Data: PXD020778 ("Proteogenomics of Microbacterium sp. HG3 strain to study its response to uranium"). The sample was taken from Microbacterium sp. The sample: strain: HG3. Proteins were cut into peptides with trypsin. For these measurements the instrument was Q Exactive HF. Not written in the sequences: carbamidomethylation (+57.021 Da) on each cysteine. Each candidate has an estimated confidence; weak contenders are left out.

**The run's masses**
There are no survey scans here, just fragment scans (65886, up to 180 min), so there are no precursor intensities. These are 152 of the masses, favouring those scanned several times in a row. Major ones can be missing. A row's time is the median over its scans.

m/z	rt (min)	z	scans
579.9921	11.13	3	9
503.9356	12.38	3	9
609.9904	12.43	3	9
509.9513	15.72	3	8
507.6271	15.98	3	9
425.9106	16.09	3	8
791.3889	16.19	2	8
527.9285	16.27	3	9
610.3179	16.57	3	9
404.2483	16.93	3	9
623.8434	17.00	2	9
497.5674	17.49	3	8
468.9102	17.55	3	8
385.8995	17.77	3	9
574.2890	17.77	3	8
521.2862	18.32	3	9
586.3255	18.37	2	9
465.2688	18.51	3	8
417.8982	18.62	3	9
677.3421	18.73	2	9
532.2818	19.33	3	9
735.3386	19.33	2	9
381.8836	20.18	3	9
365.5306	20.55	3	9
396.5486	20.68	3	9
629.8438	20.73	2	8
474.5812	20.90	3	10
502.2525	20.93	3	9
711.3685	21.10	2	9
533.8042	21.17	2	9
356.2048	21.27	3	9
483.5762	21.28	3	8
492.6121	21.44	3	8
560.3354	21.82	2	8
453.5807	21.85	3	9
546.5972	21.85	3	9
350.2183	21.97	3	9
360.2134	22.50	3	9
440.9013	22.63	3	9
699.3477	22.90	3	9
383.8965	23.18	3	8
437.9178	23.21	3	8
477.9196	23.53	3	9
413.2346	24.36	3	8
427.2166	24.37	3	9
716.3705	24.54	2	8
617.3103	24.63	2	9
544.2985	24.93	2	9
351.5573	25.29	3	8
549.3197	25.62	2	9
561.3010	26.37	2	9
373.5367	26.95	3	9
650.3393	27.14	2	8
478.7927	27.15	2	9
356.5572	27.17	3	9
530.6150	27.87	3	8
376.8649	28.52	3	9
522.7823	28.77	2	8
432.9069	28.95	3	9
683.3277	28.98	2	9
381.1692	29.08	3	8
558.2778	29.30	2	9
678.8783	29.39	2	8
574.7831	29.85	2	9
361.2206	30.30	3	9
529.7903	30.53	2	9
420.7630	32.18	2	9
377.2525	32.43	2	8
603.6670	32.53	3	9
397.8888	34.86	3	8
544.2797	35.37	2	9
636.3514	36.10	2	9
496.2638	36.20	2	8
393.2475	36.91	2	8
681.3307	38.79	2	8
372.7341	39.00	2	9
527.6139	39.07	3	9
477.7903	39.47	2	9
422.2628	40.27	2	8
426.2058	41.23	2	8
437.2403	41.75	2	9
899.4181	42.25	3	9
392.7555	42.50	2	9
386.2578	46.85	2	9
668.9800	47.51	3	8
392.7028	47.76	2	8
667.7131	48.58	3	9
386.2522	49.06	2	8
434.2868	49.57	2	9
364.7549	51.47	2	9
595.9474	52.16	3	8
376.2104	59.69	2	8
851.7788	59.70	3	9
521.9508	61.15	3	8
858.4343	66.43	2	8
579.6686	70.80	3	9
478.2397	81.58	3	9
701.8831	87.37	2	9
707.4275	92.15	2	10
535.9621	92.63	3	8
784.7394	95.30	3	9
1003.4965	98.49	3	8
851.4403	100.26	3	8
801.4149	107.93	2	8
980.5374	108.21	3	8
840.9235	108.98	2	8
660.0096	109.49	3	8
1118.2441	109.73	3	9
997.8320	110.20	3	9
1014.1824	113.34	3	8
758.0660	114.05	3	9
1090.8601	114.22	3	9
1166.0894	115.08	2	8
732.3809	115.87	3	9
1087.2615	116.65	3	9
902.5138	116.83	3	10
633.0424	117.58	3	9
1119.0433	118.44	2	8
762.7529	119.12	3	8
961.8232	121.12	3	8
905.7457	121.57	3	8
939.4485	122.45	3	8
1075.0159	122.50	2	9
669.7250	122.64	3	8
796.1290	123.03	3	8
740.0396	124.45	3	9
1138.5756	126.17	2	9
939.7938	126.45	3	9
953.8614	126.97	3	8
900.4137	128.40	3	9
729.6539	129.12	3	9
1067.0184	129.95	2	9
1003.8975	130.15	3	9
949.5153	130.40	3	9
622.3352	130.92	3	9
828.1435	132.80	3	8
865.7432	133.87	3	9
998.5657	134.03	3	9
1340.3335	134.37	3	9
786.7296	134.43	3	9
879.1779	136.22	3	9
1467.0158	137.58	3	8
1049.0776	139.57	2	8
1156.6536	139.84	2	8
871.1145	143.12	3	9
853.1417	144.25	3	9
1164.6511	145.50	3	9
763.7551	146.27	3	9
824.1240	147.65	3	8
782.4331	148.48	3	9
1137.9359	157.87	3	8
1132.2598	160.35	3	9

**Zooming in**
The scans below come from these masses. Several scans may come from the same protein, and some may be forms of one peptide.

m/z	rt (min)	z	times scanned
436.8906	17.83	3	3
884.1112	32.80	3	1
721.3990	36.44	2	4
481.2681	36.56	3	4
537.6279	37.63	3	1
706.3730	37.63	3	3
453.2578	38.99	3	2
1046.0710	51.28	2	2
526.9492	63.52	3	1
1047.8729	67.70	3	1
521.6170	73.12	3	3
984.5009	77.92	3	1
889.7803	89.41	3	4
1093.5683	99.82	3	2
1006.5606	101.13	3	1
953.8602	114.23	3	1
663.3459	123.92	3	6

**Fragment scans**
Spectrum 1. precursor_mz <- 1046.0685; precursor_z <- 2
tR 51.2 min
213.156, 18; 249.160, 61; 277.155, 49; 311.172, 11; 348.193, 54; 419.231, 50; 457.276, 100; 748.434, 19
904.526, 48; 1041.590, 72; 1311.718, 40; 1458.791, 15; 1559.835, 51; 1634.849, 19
Candidates, best first:
1) YIAALTFGNVHGVYKPGGVK (99%)
Marked peaks:
457.276 → y_5
1041.590 → y_10
249.160 → a_2
348.193 → b_3
1559.835 → y_15
419.231 → b_4
277.155 → b_2
904.526 → y_9
1311.718 → y_13
748.434 → y_7
1634.849 → b_15
1458.791 → y_14
311.172 → int. PGGV

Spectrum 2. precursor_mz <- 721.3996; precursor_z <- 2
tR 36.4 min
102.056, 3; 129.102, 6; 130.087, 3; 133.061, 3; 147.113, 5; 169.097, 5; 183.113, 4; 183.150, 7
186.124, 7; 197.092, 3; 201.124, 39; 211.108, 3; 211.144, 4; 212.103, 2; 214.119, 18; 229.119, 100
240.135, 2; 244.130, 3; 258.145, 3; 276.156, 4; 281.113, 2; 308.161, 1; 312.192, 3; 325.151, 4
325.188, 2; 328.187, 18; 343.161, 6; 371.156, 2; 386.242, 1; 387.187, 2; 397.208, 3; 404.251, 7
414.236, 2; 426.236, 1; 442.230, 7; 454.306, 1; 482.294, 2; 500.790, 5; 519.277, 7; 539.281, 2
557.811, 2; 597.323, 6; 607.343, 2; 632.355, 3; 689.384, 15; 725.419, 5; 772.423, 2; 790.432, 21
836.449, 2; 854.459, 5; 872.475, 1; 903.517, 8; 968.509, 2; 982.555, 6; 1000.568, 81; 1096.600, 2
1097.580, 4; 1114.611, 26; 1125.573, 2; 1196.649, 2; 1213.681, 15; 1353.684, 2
Candidates, best first:
1) VEVNPLTGIDKEK (99%)
Marked peaks:
229.119 → b_2
1000.568 → y_9
201.124 → a_2
1114.611 → y_10
790.432 → y_7
328.187 → b_3
214.119 → int. VN
689.384 → y_6
1213.681 → y_11
903.517 → y_8
442.230 → b_4
519.277 → y_4
183.150 → int. PL-CO
404.251 → y_3
186.124 → int. VN-CO
982.555 → y_9-H2O
129.102 → y_1-H2O
343.161 → int. EVN
597.323 → int. PLTGID
147.113 → y_1
500.790 → y_9²⁺
1097.580 → y_10-NH3
276.156 → y_2
211.144 → int. PL
325.151 → int. EVN-H2O
211.108 → b_2-H2O
258.145 → y_2-H2O
130.087 → y_1-NH3
244.130 → int. DK
312.192 → int. PLT
102.056 → immonium E
607.343 → y_11²⁺
1096.600 → y_10-H2O
414.236 → a_4
325.188 → int. NPL
1196.649 → y_11-NH3
539.281 → b_5
557.811 → y_10²⁺
482.294 → int. PLTGI
212.103 → int. NP
772.423 → y_7-H2O
387.187 → int. TGID
426.236 → int. NPLT
386.242 → y_3-H2O

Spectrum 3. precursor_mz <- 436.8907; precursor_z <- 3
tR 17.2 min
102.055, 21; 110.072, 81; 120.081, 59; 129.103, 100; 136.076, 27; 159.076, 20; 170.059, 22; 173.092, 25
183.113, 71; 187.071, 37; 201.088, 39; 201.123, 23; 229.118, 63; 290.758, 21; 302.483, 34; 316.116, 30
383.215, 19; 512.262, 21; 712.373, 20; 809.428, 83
Candidates, best first:
1) LDAEAPSIEHAR (90%)
Marked peaks:
809.428 → y_7
110.072 → immonium H
229.118 → b_2
316.116 → int. DAE
201.123 → a_2
512.262 → y_4
102.055 → immonium E
712.373 → y_6
383.215 → y_3

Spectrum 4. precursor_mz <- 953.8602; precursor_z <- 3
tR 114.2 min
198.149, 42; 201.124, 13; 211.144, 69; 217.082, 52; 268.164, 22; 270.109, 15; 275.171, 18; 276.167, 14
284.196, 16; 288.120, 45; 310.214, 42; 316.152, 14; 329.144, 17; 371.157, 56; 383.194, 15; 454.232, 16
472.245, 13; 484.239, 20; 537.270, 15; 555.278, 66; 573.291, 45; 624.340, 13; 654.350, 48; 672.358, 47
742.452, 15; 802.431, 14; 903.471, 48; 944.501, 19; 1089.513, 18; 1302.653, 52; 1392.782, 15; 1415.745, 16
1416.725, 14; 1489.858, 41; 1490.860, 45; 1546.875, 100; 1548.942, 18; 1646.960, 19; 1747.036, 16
Candidates, best first:
1) TDATLAVIGAEATVGPFSFLRPGTVLGAK (90%)
Marked peaks:
1546.875 → y_15
555.278 → b_6-H2O
371.157 → b_4-H2O
217.082 → b_2
654.350 → b_7-H2O
672.358 → b_7
573.291 → b_6
288.120 → b_3
1490.860 → y_14 isotope
1489.858 → y_14
484.239 → b_5-H2O
275.171 → y_3
329.144 → int. GAEA
284.196 → int. LAV
270.109 → b_3-H2O
742.452 → y_8
201.124 → y_2-NH3

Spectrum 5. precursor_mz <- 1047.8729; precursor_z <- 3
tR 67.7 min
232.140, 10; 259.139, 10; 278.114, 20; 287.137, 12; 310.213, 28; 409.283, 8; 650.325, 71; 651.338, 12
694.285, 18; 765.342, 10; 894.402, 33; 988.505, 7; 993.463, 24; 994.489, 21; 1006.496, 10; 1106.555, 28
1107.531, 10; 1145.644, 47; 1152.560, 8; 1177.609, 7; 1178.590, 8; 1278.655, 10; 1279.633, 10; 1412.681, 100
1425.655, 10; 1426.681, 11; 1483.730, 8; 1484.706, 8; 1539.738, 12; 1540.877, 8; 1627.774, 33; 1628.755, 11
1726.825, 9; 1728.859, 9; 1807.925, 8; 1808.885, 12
Candidates, best first:
1) GYRDSDAKLPLVVVGSAPYSAGYTQEIQR isolated at M+1 (90%)
Marked peaks:
1412.681 → y_12
1627.774 → y_15
310.213 → int. PLV
994.489 → y_8
694.285 → b_6
1808.885 → y_17-NH3
1006.496 → b_9
1726.825 → y_16
1807.925 → y_17-H2O
409.283 → int. PLVV
1152.560 → y_10
1483.730 → y_13

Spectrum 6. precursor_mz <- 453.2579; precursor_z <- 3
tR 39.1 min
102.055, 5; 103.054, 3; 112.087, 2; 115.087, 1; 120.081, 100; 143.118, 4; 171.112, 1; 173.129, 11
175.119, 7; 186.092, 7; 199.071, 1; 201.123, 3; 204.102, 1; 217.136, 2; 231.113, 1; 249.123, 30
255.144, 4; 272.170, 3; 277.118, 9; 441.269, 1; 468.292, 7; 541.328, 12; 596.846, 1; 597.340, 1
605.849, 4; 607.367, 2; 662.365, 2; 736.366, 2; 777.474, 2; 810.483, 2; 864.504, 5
Candidates, best first:
1) FESLSGLRPVPR (99%)
Marked peaks:
120.081 → immonium F
249.123 → a_2
541.328 → y_10²⁺
173.129 → int. SL-CO
277.118 → b_2
468.292 → y_4
175.119 → y_1
864.504 → y_8-NH3
102.055 → immonium E
255.144 → y_2-NH3
605.849 → y_11²⁺
143.118 → int. GL-CO
201.123 → int. SL
272.170 → y_2
112.087 → immonium R-NH3
777.474 → y_7-NH3
607.367 → y_5-NH3
441.269 → y_8²⁺
596.846 → y_11-H2O²⁺
597.340 → y_11-NH3²⁺
171.112 → int. GL

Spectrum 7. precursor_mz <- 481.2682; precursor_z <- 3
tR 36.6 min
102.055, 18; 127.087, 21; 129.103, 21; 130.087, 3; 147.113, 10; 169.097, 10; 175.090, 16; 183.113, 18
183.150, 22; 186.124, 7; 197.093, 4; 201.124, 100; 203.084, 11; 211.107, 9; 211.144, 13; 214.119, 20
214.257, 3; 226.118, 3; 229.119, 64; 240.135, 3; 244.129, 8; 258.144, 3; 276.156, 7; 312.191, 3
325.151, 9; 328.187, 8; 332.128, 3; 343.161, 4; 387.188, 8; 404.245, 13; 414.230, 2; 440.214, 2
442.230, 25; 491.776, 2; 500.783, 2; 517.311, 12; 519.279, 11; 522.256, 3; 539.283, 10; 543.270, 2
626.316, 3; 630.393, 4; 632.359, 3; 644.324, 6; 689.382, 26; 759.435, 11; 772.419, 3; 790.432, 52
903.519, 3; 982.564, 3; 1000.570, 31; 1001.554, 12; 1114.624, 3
Same neutral mass as scan 2, at another charge and at about the same time. The peaks in common include scan 2's y_2, y_4, y_6, y_7, y_8, y_9, y_9²⁺ and y_10.
Candidates, best first:
1) VEVNPLTGIDKEK (99%)
Marked peaks:
201.124 → a_2
229.119 → b_2
790.432 → y_7
1000.570 → y_9
689.382 → y_6
442.230 → b_4
183.150 → int. PL-CO
129.103 → y_1-H2O
214.119 → int. VN
102.055 → immonium E
211.144 → int. PL
519.279 → y_4
539.283 → b_5
147.113 → y_1
325.151 → int. EVN-H2O
211.107 → b_2-H2O
244.129 → int. DK
387.188 → int. TGID
328.187 → b_3
276.156 → y_2
186.124 → int. VN-CO
343.161 → int. EVN
772.419 → y_7-H2O
312.191 → int. PLT
982.564 → y_9-H2O
522.256 → b_5-NH3
903.519 → y_8
130.087 → y_1-NH3
1114.624 → y_10
258.144 → y_2-H2O
632.359 → y_5
440.214 → int. EVNP
500.783 → y_9²⁺
491.776 → y_9-H2O²⁺
Probably co-isolated: AMELIAASR (2+), giving b_2 203.084, b_3 332.128, y_5 517.311, y_6 630.393, y_7 759.435

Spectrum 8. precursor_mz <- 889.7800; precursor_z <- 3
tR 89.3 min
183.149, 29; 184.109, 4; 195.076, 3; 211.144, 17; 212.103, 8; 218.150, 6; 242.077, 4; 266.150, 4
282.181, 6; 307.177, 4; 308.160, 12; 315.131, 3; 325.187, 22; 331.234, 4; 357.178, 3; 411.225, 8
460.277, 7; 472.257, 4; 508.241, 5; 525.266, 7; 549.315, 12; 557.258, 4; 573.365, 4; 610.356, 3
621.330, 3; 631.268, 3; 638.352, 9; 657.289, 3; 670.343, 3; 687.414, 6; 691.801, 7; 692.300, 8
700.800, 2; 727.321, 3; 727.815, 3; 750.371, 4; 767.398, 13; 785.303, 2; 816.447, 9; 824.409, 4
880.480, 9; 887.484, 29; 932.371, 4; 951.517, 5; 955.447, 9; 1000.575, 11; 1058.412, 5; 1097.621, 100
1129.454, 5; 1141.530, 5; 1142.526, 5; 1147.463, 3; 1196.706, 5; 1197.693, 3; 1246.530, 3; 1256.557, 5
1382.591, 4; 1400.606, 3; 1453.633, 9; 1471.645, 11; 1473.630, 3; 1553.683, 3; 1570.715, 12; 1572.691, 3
Candidates, best first:
1) NPIFQSHMWDGSAVPLAENIEIAK (99%)
Marked peaks:
1097.621 → y_10
183.149 → int. PI-CO
887.484 → y_8
325.187 → b_3
211.144 → int. PI
549.315 → y_10²⁺
1570.715 → b_14
308.160 → b_3-NH3
1471.645 → b_13
1000.575 → y_9
1453.633 → b_13-H2O
638.352 → int. PLAENI
955.447 → b_8
816.447 → y_7
692.300 → b_12-NH3²⁺
212.103 → b_2
411.225 → int. PLAE
525.266 → int. PLAEN
691.801 → b_12-H2O²⁺
460.277 → y_4
282.181 → int. PLA
218.150 → y_2
687.414 → y_6
1256.557 → b_10
1142.526 → b_9 isotope
1141.530 → b_9
331.234 → y_3
824.409 → b_7
472.257 → b_4
307.177 → b_3-H2O
573.365 → y_5
1382.591 → b_12-H2O
184.109 → a_2
727.815 → b_13-NH3²⁺
727.321 → b_13-H2O²⁺
195.076 → b_2-NH3
1553.683 → b_14-NH3
357.178 → int. ENI
1400.606 → b_12
657.289 → b_11²⁺
315.131 → int. AEN
700.800 → b_12²⁺

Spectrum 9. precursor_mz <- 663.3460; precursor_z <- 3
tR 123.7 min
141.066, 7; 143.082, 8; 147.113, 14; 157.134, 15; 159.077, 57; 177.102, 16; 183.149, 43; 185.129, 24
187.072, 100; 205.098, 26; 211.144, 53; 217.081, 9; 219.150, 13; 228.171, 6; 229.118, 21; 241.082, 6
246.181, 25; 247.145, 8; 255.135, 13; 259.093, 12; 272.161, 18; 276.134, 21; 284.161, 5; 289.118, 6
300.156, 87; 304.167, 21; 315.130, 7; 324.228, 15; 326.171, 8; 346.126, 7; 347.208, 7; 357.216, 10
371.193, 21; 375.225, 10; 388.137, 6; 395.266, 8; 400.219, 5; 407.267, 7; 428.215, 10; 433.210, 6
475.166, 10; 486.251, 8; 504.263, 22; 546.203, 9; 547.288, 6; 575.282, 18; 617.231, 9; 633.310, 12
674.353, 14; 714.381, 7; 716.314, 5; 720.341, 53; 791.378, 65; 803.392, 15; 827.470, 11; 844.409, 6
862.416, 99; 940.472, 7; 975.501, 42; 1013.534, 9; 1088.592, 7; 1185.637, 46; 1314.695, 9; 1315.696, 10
Candidates, best first:
1) DALAGFVEPLIAASEEEVK (99%)
Marked peaks:
187.072 → b_2
862.416 → y_8
300.156 → b_3
791.378 → y_7
159.077 → a_2
720.341 → y_6
211.144 → int. PL
1185.637 → y_11
183.149 → int. PL-CO
975.501 → y_9
205.098 → int. GF
246.181 → y_2
185.129 → int. AL
504.263 → y_4
371.193 → b_4
276.134 → int. AGF
304.167 → int. GFV
229.118 → int. VE
272.161 → a_3
575.282 → b_6
177.102 → int. GF-CO
324.228 → int. PLI
803.392 → b_8
157.134 → int. AL-CO
147.113 → y_1
674.353 → b_7
219.150 → int. FV-CO
259.093 → int. EE
633.310 → y_5
428.215 → b_5
357.216 → y_3-H2O
475.166 → int. SEEE
375.225 → y_3
1013.534 → b_10
217.081 → int. SE
247.145 → int. FV
143.082 → int. AA
326.171 → int. VEP
395.266 → int. PLIA
1088.592 → y_10
346.126 → int. SEE
547.288 → a_6
228.171 → y_2-H2O
844.409 → y_8-H2O
388.137 → int. EEE
433.210 → int. GFVE
241.082 → int. EE-H2O
400.219 → a_5

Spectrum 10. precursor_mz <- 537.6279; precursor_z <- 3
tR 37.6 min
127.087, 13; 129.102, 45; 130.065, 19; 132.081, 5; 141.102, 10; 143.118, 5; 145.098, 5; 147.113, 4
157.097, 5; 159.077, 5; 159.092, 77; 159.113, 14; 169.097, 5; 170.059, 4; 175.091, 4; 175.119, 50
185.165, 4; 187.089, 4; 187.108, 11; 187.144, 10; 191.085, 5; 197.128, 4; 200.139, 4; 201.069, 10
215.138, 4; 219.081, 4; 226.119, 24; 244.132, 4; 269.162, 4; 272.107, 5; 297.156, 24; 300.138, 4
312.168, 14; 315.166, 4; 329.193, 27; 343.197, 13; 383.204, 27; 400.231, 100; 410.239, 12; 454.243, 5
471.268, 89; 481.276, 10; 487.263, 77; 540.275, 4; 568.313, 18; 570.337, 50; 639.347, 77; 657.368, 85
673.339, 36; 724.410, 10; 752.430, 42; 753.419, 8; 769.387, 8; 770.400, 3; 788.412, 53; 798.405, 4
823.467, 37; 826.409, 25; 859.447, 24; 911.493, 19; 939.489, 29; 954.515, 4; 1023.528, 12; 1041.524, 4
Candidates, best first:
1) KDVPAGALAMSVAPQR (99%)
Marked peaks:
400.231 → y_3
471.268 → y_4
657.368 → y_6
639.347 → b_7
788.412 → y_7
175.119 → y_1
570.337 → y_5
752.430 → b_8
823.467 → b_9
383.204 → y_3-NH3
859.447 → y_8
297.156 → int. APQ
226.119 → b_2-H2O
568.313 → b_6
159.113 → int. SV-CO
343.197 → b_3
410.239 → int. PAGAL
1023.528 → b_11-H2O
187.108 → int. SV
201.069 → int. MS-H2O
481.276 → int. PAGALA
141.102 → int. PA-CO
454.243 → y_4-NH3
169.097 → int. PA
191.085 → int. MS-CO
244.132 → b_2
219.081 → int. MS
197.128 → int. VP
954.515 → b_10
770.400 → y_7-H2O

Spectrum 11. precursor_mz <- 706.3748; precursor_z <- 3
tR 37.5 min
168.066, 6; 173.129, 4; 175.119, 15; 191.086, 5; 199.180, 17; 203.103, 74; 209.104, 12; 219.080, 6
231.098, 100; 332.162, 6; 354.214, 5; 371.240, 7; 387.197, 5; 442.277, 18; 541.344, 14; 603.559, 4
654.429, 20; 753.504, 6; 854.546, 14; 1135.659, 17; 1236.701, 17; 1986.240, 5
Candidates, best first:
1) TEIGDEVHTGSHTVLVAPVR (99%)
Marked peaks:
231.098 → b_2
203.103 → a_2
654.429 → y_6
442.277 → y_4
1236.701 → y_12
1135.659 → y_11
175.119 → y_1
854.546 → y_8
541.344 → y_5
371.240 → y_3
753.504 → y_7
354.214 → y_3-NH3

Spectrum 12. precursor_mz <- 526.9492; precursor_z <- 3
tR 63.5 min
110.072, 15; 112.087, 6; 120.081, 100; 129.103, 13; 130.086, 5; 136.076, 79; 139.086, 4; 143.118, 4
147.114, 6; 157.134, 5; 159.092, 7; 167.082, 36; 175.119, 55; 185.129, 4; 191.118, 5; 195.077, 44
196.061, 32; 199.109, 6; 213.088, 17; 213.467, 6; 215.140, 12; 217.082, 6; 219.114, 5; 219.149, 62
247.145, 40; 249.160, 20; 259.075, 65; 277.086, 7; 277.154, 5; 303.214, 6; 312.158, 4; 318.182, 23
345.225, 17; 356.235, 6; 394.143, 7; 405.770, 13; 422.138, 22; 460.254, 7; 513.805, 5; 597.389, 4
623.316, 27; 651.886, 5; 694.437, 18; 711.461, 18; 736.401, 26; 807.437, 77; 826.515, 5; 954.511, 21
Candidates, best first:
1) EM(ox)YLTDVPGLLRR (90%)
Marked peaks:
136.076 → immonium Y
259.075 → b_2-H2O
175.119 → y_1
422.138 → b_3-H2O
694.437 → y_6-NH3
711.461 → y_6
213.088 → b_2-CH4SO
405.770 → y_7²⁺
277.086 → b_2
112.087 → immonium R-NH3
356.235 → y_6²⁺
513.805 → y_9²⁺
651.886 → y_11²⁺
597.389 → y_5-NH3
312.158 → int. DVP

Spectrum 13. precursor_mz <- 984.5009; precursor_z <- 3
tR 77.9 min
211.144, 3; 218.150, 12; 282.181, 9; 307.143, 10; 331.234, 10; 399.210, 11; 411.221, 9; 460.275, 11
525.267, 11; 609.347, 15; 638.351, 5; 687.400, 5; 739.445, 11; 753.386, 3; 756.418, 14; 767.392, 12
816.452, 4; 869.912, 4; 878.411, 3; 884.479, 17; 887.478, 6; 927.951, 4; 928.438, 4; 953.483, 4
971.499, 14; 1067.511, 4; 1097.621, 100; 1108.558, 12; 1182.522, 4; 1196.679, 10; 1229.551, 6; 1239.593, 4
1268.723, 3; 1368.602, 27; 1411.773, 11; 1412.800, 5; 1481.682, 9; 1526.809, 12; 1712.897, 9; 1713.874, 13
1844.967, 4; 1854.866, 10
Against scan 8, this peptide measures about 284.16 Da heavier. Shared peaks include scan 8's y_2, y_3, y_4, y_6, y_7, y_8 and y_10. Moved by the same mass: that scan's b_3 to 609.347 (b_6 here), b_4 to 756.418 (b_7 here), b_7 to 1108.558 (b_10 here), b_8 to 1239.593 (b_11 here), b_14 to 1854.866 (b_17 here).
Candidates, best first:
1) AGRNPIFQSHMWDGSAVPLAENIEIAK (99%)
Marked peaks:
1097.621 → y_10
884.479 → b_8
609.347 → b_6
756.418 → b_7
971.499 → b_9
1526.809 → y_15
1108.558 → b_10
218.150 → y_2
460.275 → y_4
1411.773 → y_14
399.210 → b_4
525.267 → int. PLAEN
1196.679 → y_11
1854.866 → b_17
331.234 → y_3
282.181 → int. PLA
411.221 → int. PLAE
1712.897 → y_16
887.478 → y_8
687.400 → y_6
638.351 → int. PLAENI
1239.593 → b_11
816.452 → y_7
953.483 → b_9-H2O
927.951 → b_17²⁺
211.144 → int. PI
878.411 → b_16²⁺
Probably co-isolated: VMGSLLGEDAQDYIASSGR (2+), giving y_7 753.386, y_10 1067.511, y_13 1368.602, y_14 1481.682

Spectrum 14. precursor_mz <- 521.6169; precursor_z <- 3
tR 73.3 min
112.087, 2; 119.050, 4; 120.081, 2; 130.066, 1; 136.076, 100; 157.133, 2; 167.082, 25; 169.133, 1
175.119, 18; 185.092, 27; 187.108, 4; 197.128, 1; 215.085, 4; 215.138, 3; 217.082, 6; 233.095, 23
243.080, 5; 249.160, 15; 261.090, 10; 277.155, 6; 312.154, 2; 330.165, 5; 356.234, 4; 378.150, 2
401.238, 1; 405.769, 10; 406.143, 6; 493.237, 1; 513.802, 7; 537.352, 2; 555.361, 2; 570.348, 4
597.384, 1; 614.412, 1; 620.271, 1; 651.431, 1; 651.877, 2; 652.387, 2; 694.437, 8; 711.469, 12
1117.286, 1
Against scan 12, this peptide measures about 16.00 Da lighter. Shared peaks include that scan's y_1, y_6, y_6²⁺, y_7²⁺, y_9²⁺ and y_11²⁺. Shifted by that mass: scan 12's b_2 to 261.090.
Candidates, best first:
1) EMYLTDVPGLLRR (99%)
Marked peaks:
136.076 → immonium Y
233.095 → a_2
175.119 → y_1
249.160 → int. YL-CO
711.469 → y_6
405.769 → y_7²⁺
261.090 → b_2
694.437 → y_6-NH3
513.802 → y_9²⁺
406.143 → b_3-H2O
217.082 → int. TD
277.155 → int. YL
330.165 → int. LTD
243.080 → b_2-H2O
570.348 → y_10²⁺
356.234 → y_6²⁺
215.138 → int. LT
537.352 → int. PGLLR
112.087 → immonium R-NH3
312.154 → int. DVP
651.877 → y_11²⁺
169.133 → int. VP-CO
614.412 → y_5
620.271 → b_5-H2O
597.384 → y_5-NH3
197.128 → int. VP

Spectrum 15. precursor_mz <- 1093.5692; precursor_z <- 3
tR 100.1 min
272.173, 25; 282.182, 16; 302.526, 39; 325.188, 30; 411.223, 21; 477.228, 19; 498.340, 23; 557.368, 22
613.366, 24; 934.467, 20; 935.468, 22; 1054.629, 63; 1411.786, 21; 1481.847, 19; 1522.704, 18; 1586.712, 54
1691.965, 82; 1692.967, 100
Candidates, best first:
1) NPIFQSHM(ox)WDGSAVPLAENIEIAKDLLPR isolated at M+1 (80%)
2) NPIFQSHMW(ox)DGSAVPLAENIEIAKDLLPR isolated at M+1 (5%)
3) another sequence or form (15%)
Marked peaks for the first candidate:
1692.967 → y_15 isotope
1691.965 → y_15
1054.629 → y_9
1586.712 → b_14
325.188 → b_3
272.173 → y_2
613.366 → y_5
498.340 → y_4
411.223 → int. PLAE
1481.847 → y_13
1522.704 → b_14-CH4SO
282.182 → int. PLA

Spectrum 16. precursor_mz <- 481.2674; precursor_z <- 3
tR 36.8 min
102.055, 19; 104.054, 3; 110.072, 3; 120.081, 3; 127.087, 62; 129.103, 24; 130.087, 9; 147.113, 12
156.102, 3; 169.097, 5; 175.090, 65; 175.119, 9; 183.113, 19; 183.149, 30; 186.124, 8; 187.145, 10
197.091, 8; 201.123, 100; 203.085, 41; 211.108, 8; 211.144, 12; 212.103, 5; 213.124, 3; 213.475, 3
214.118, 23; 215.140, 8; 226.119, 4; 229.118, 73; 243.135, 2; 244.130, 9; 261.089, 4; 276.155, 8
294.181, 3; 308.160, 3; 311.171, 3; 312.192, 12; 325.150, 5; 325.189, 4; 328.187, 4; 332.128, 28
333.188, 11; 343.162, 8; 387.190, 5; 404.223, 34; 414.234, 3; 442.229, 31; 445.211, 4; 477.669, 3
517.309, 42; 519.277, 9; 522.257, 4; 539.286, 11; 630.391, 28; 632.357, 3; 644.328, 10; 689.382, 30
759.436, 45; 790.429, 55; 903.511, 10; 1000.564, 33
Same precursor as scan 7 and at about the same time. Recurring here: that scan's y_1, y_2, y_4, y_5, y_6, y_7, y_8 and y_9.
Candidates, best first:
1) VEVNPLTGIDKEK (99%)
Marked peaks:
201.123 → a_2
229.118 → b_2
790.429 → y_7
1000.564 → y_9
442.229 → b_4
689.382 → y_6
129.103 → y_1-H2O
102.055 → immonium E
312.192 → int. PLT
147.113 → y_1
539.286 → b_5
903.511 → y_8
519.277 → y_4
130.087 → y_1-NH3
211.108 → b_2-H2O
343.162 → int. EVN
276.155 → y_2
325.150 → int. EVN-H2O
325.189 → int. NPL
328.187 → b_3
522.257 → b_5-NH3
294.181 → int. PLT-H2O
632.357 → y_5
414.234 → a_4
311.171 → int. VNP

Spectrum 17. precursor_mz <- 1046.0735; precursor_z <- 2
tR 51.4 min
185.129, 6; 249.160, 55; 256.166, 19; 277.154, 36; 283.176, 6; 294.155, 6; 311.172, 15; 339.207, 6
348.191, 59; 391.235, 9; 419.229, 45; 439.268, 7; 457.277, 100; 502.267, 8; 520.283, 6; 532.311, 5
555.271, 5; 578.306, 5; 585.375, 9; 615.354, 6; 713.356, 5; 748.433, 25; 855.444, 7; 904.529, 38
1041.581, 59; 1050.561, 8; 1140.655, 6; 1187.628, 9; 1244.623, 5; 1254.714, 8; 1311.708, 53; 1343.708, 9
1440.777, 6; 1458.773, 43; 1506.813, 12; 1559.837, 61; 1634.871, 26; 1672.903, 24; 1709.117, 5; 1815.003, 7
The same precursor as scan 1 and at about the same time. Recurring here: that scan's b_15, y_5, y_7, y_9, y_10, y_13, y_14 and y_15.
Candidates, best first:
1) YIAALTFGNVHGVYKPGGVK (99%)
Marked peaks:
457.277 → y_5
1559.837 → y_15
348.191 → b_3
1041.581 → y_10
249.160 → a_2
1311.708 → y_13
419.229 → b_4
1458.773 → y_14
904.529 → y_9
277.154 → b_2
1634.871 → b_15
748.433 → y_7
1672.903 → y_16
256.166 → int. IAA
311.172 → int. PGGV
1343.708 → b_13
1187.628 → b_11
585.375 → y_6
391.235 → a_4
1050.561 → b_10
1254.714 → y_12
1815.003 → y_18
615.354 → b_6-H2O
283.176 → int. KPG
1140.655 → y_11
185.129 → int. IA
294.155 → int. VHG
532.311 → b_5
1244.623 → b_12

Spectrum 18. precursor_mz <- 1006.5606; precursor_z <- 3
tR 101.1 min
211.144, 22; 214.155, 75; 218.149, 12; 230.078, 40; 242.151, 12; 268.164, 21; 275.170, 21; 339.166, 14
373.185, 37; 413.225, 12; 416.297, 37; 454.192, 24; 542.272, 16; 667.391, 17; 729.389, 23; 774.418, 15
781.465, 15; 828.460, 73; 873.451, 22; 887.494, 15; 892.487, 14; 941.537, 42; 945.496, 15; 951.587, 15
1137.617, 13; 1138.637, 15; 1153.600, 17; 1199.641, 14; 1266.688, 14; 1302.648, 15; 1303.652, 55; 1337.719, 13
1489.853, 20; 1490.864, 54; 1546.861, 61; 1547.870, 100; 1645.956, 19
Candidates, best first:
1) RTDATLAVIGAEATVGPFSFLRPGTVLGAK isolated at M+2 (90%)
Marked peaks:
1547.870 → y_15 isotope
828.460 → b_8
1546.861 → y_15
1490.864 → y_14 isotope
941.537 → b_9
373.185 → b_3
729.389 → b_7
275.170 → y_3
1489.853 → y_14
1645.956 → y_16
1137.617 → b_22²⁺
242.151 → int. IGA
218.149 → y_2

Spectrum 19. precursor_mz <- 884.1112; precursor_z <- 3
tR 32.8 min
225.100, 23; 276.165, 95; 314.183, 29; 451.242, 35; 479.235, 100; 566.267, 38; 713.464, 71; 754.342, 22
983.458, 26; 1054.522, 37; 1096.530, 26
Candidates, best first:
1) AGGGVHSTSSAALPASPAALAGEERETR (60%)
2) another sequence or form (40%)
Marked peaks:
479.235 → b_6
276.165 → y_2
566.267 → b_7
451.242 → a_6
1096.530 → b_13
983.458 → b_12
225.100 → b_4-H2O
754.342 → b_9

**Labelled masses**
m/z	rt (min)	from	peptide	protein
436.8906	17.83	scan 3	LDAEAPSIEHAR	-
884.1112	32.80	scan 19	AGGGVHSTSSAALPASPAALAGEERETR (uncertain)	-
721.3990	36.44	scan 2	VEVNPLTGIDKEK	-
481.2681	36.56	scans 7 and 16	VEVNPLTGIDKEK	-
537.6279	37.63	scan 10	KDVPAGALAMSVAPQR	glmU
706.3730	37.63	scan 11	TEIGDEVHTGSHTVLVAPVR	glmU
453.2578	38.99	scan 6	FESLSGLRPVPR	-
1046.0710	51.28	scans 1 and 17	YIAALTFGNVHGVYKPGGVK	fba
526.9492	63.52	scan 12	EM(ox)YLTDVPGLLRR	glmU
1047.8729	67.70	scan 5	GYRDSDAKLPLVVVGSAPYSAGYTQEIQR isolated at M+1	-
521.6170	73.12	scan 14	EMYLTDVPGLLRR	glmU
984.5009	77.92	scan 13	AGRNPIFQSHMWDGSAVPLAENIEIAK	fba
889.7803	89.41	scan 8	NPIFQSHMWDGSAVPLAENIEIAK	fba
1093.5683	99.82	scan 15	NPIFQSHM(ox)WDGSAVPLAENIEIAKDLLPR isolated at M+1 (site uncertain)	fba
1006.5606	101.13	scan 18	RTDATLAVIGAEATVGPFSFLRPGTVLGAK isolated at M+2	glmU
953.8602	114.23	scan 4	TDATLAVIGAEATVGPFSFLRPGTVLGAK	glmU
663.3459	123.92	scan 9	DALAGFVEPLIAASEEEVK	fba

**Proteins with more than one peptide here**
- Scans 1, 8, 9, 13, 15 and 17: 5 peptides of Fructose-bisphosphate aldolase (fba, A0A4Y4B516, Microbacterium maritypicum). These scans cover residues 100-150 and 203-222 of its 342 residues.
- Scans 4, 10, 11, 12, 14 and 18: 5 peptides of Bifunctional protein GlmU (glmU, A0AAD3ZY69, Microbacterium maritypicum). These scans cover residues 202-214, 318-347, 401-420 and 435-450 of its 476 residues.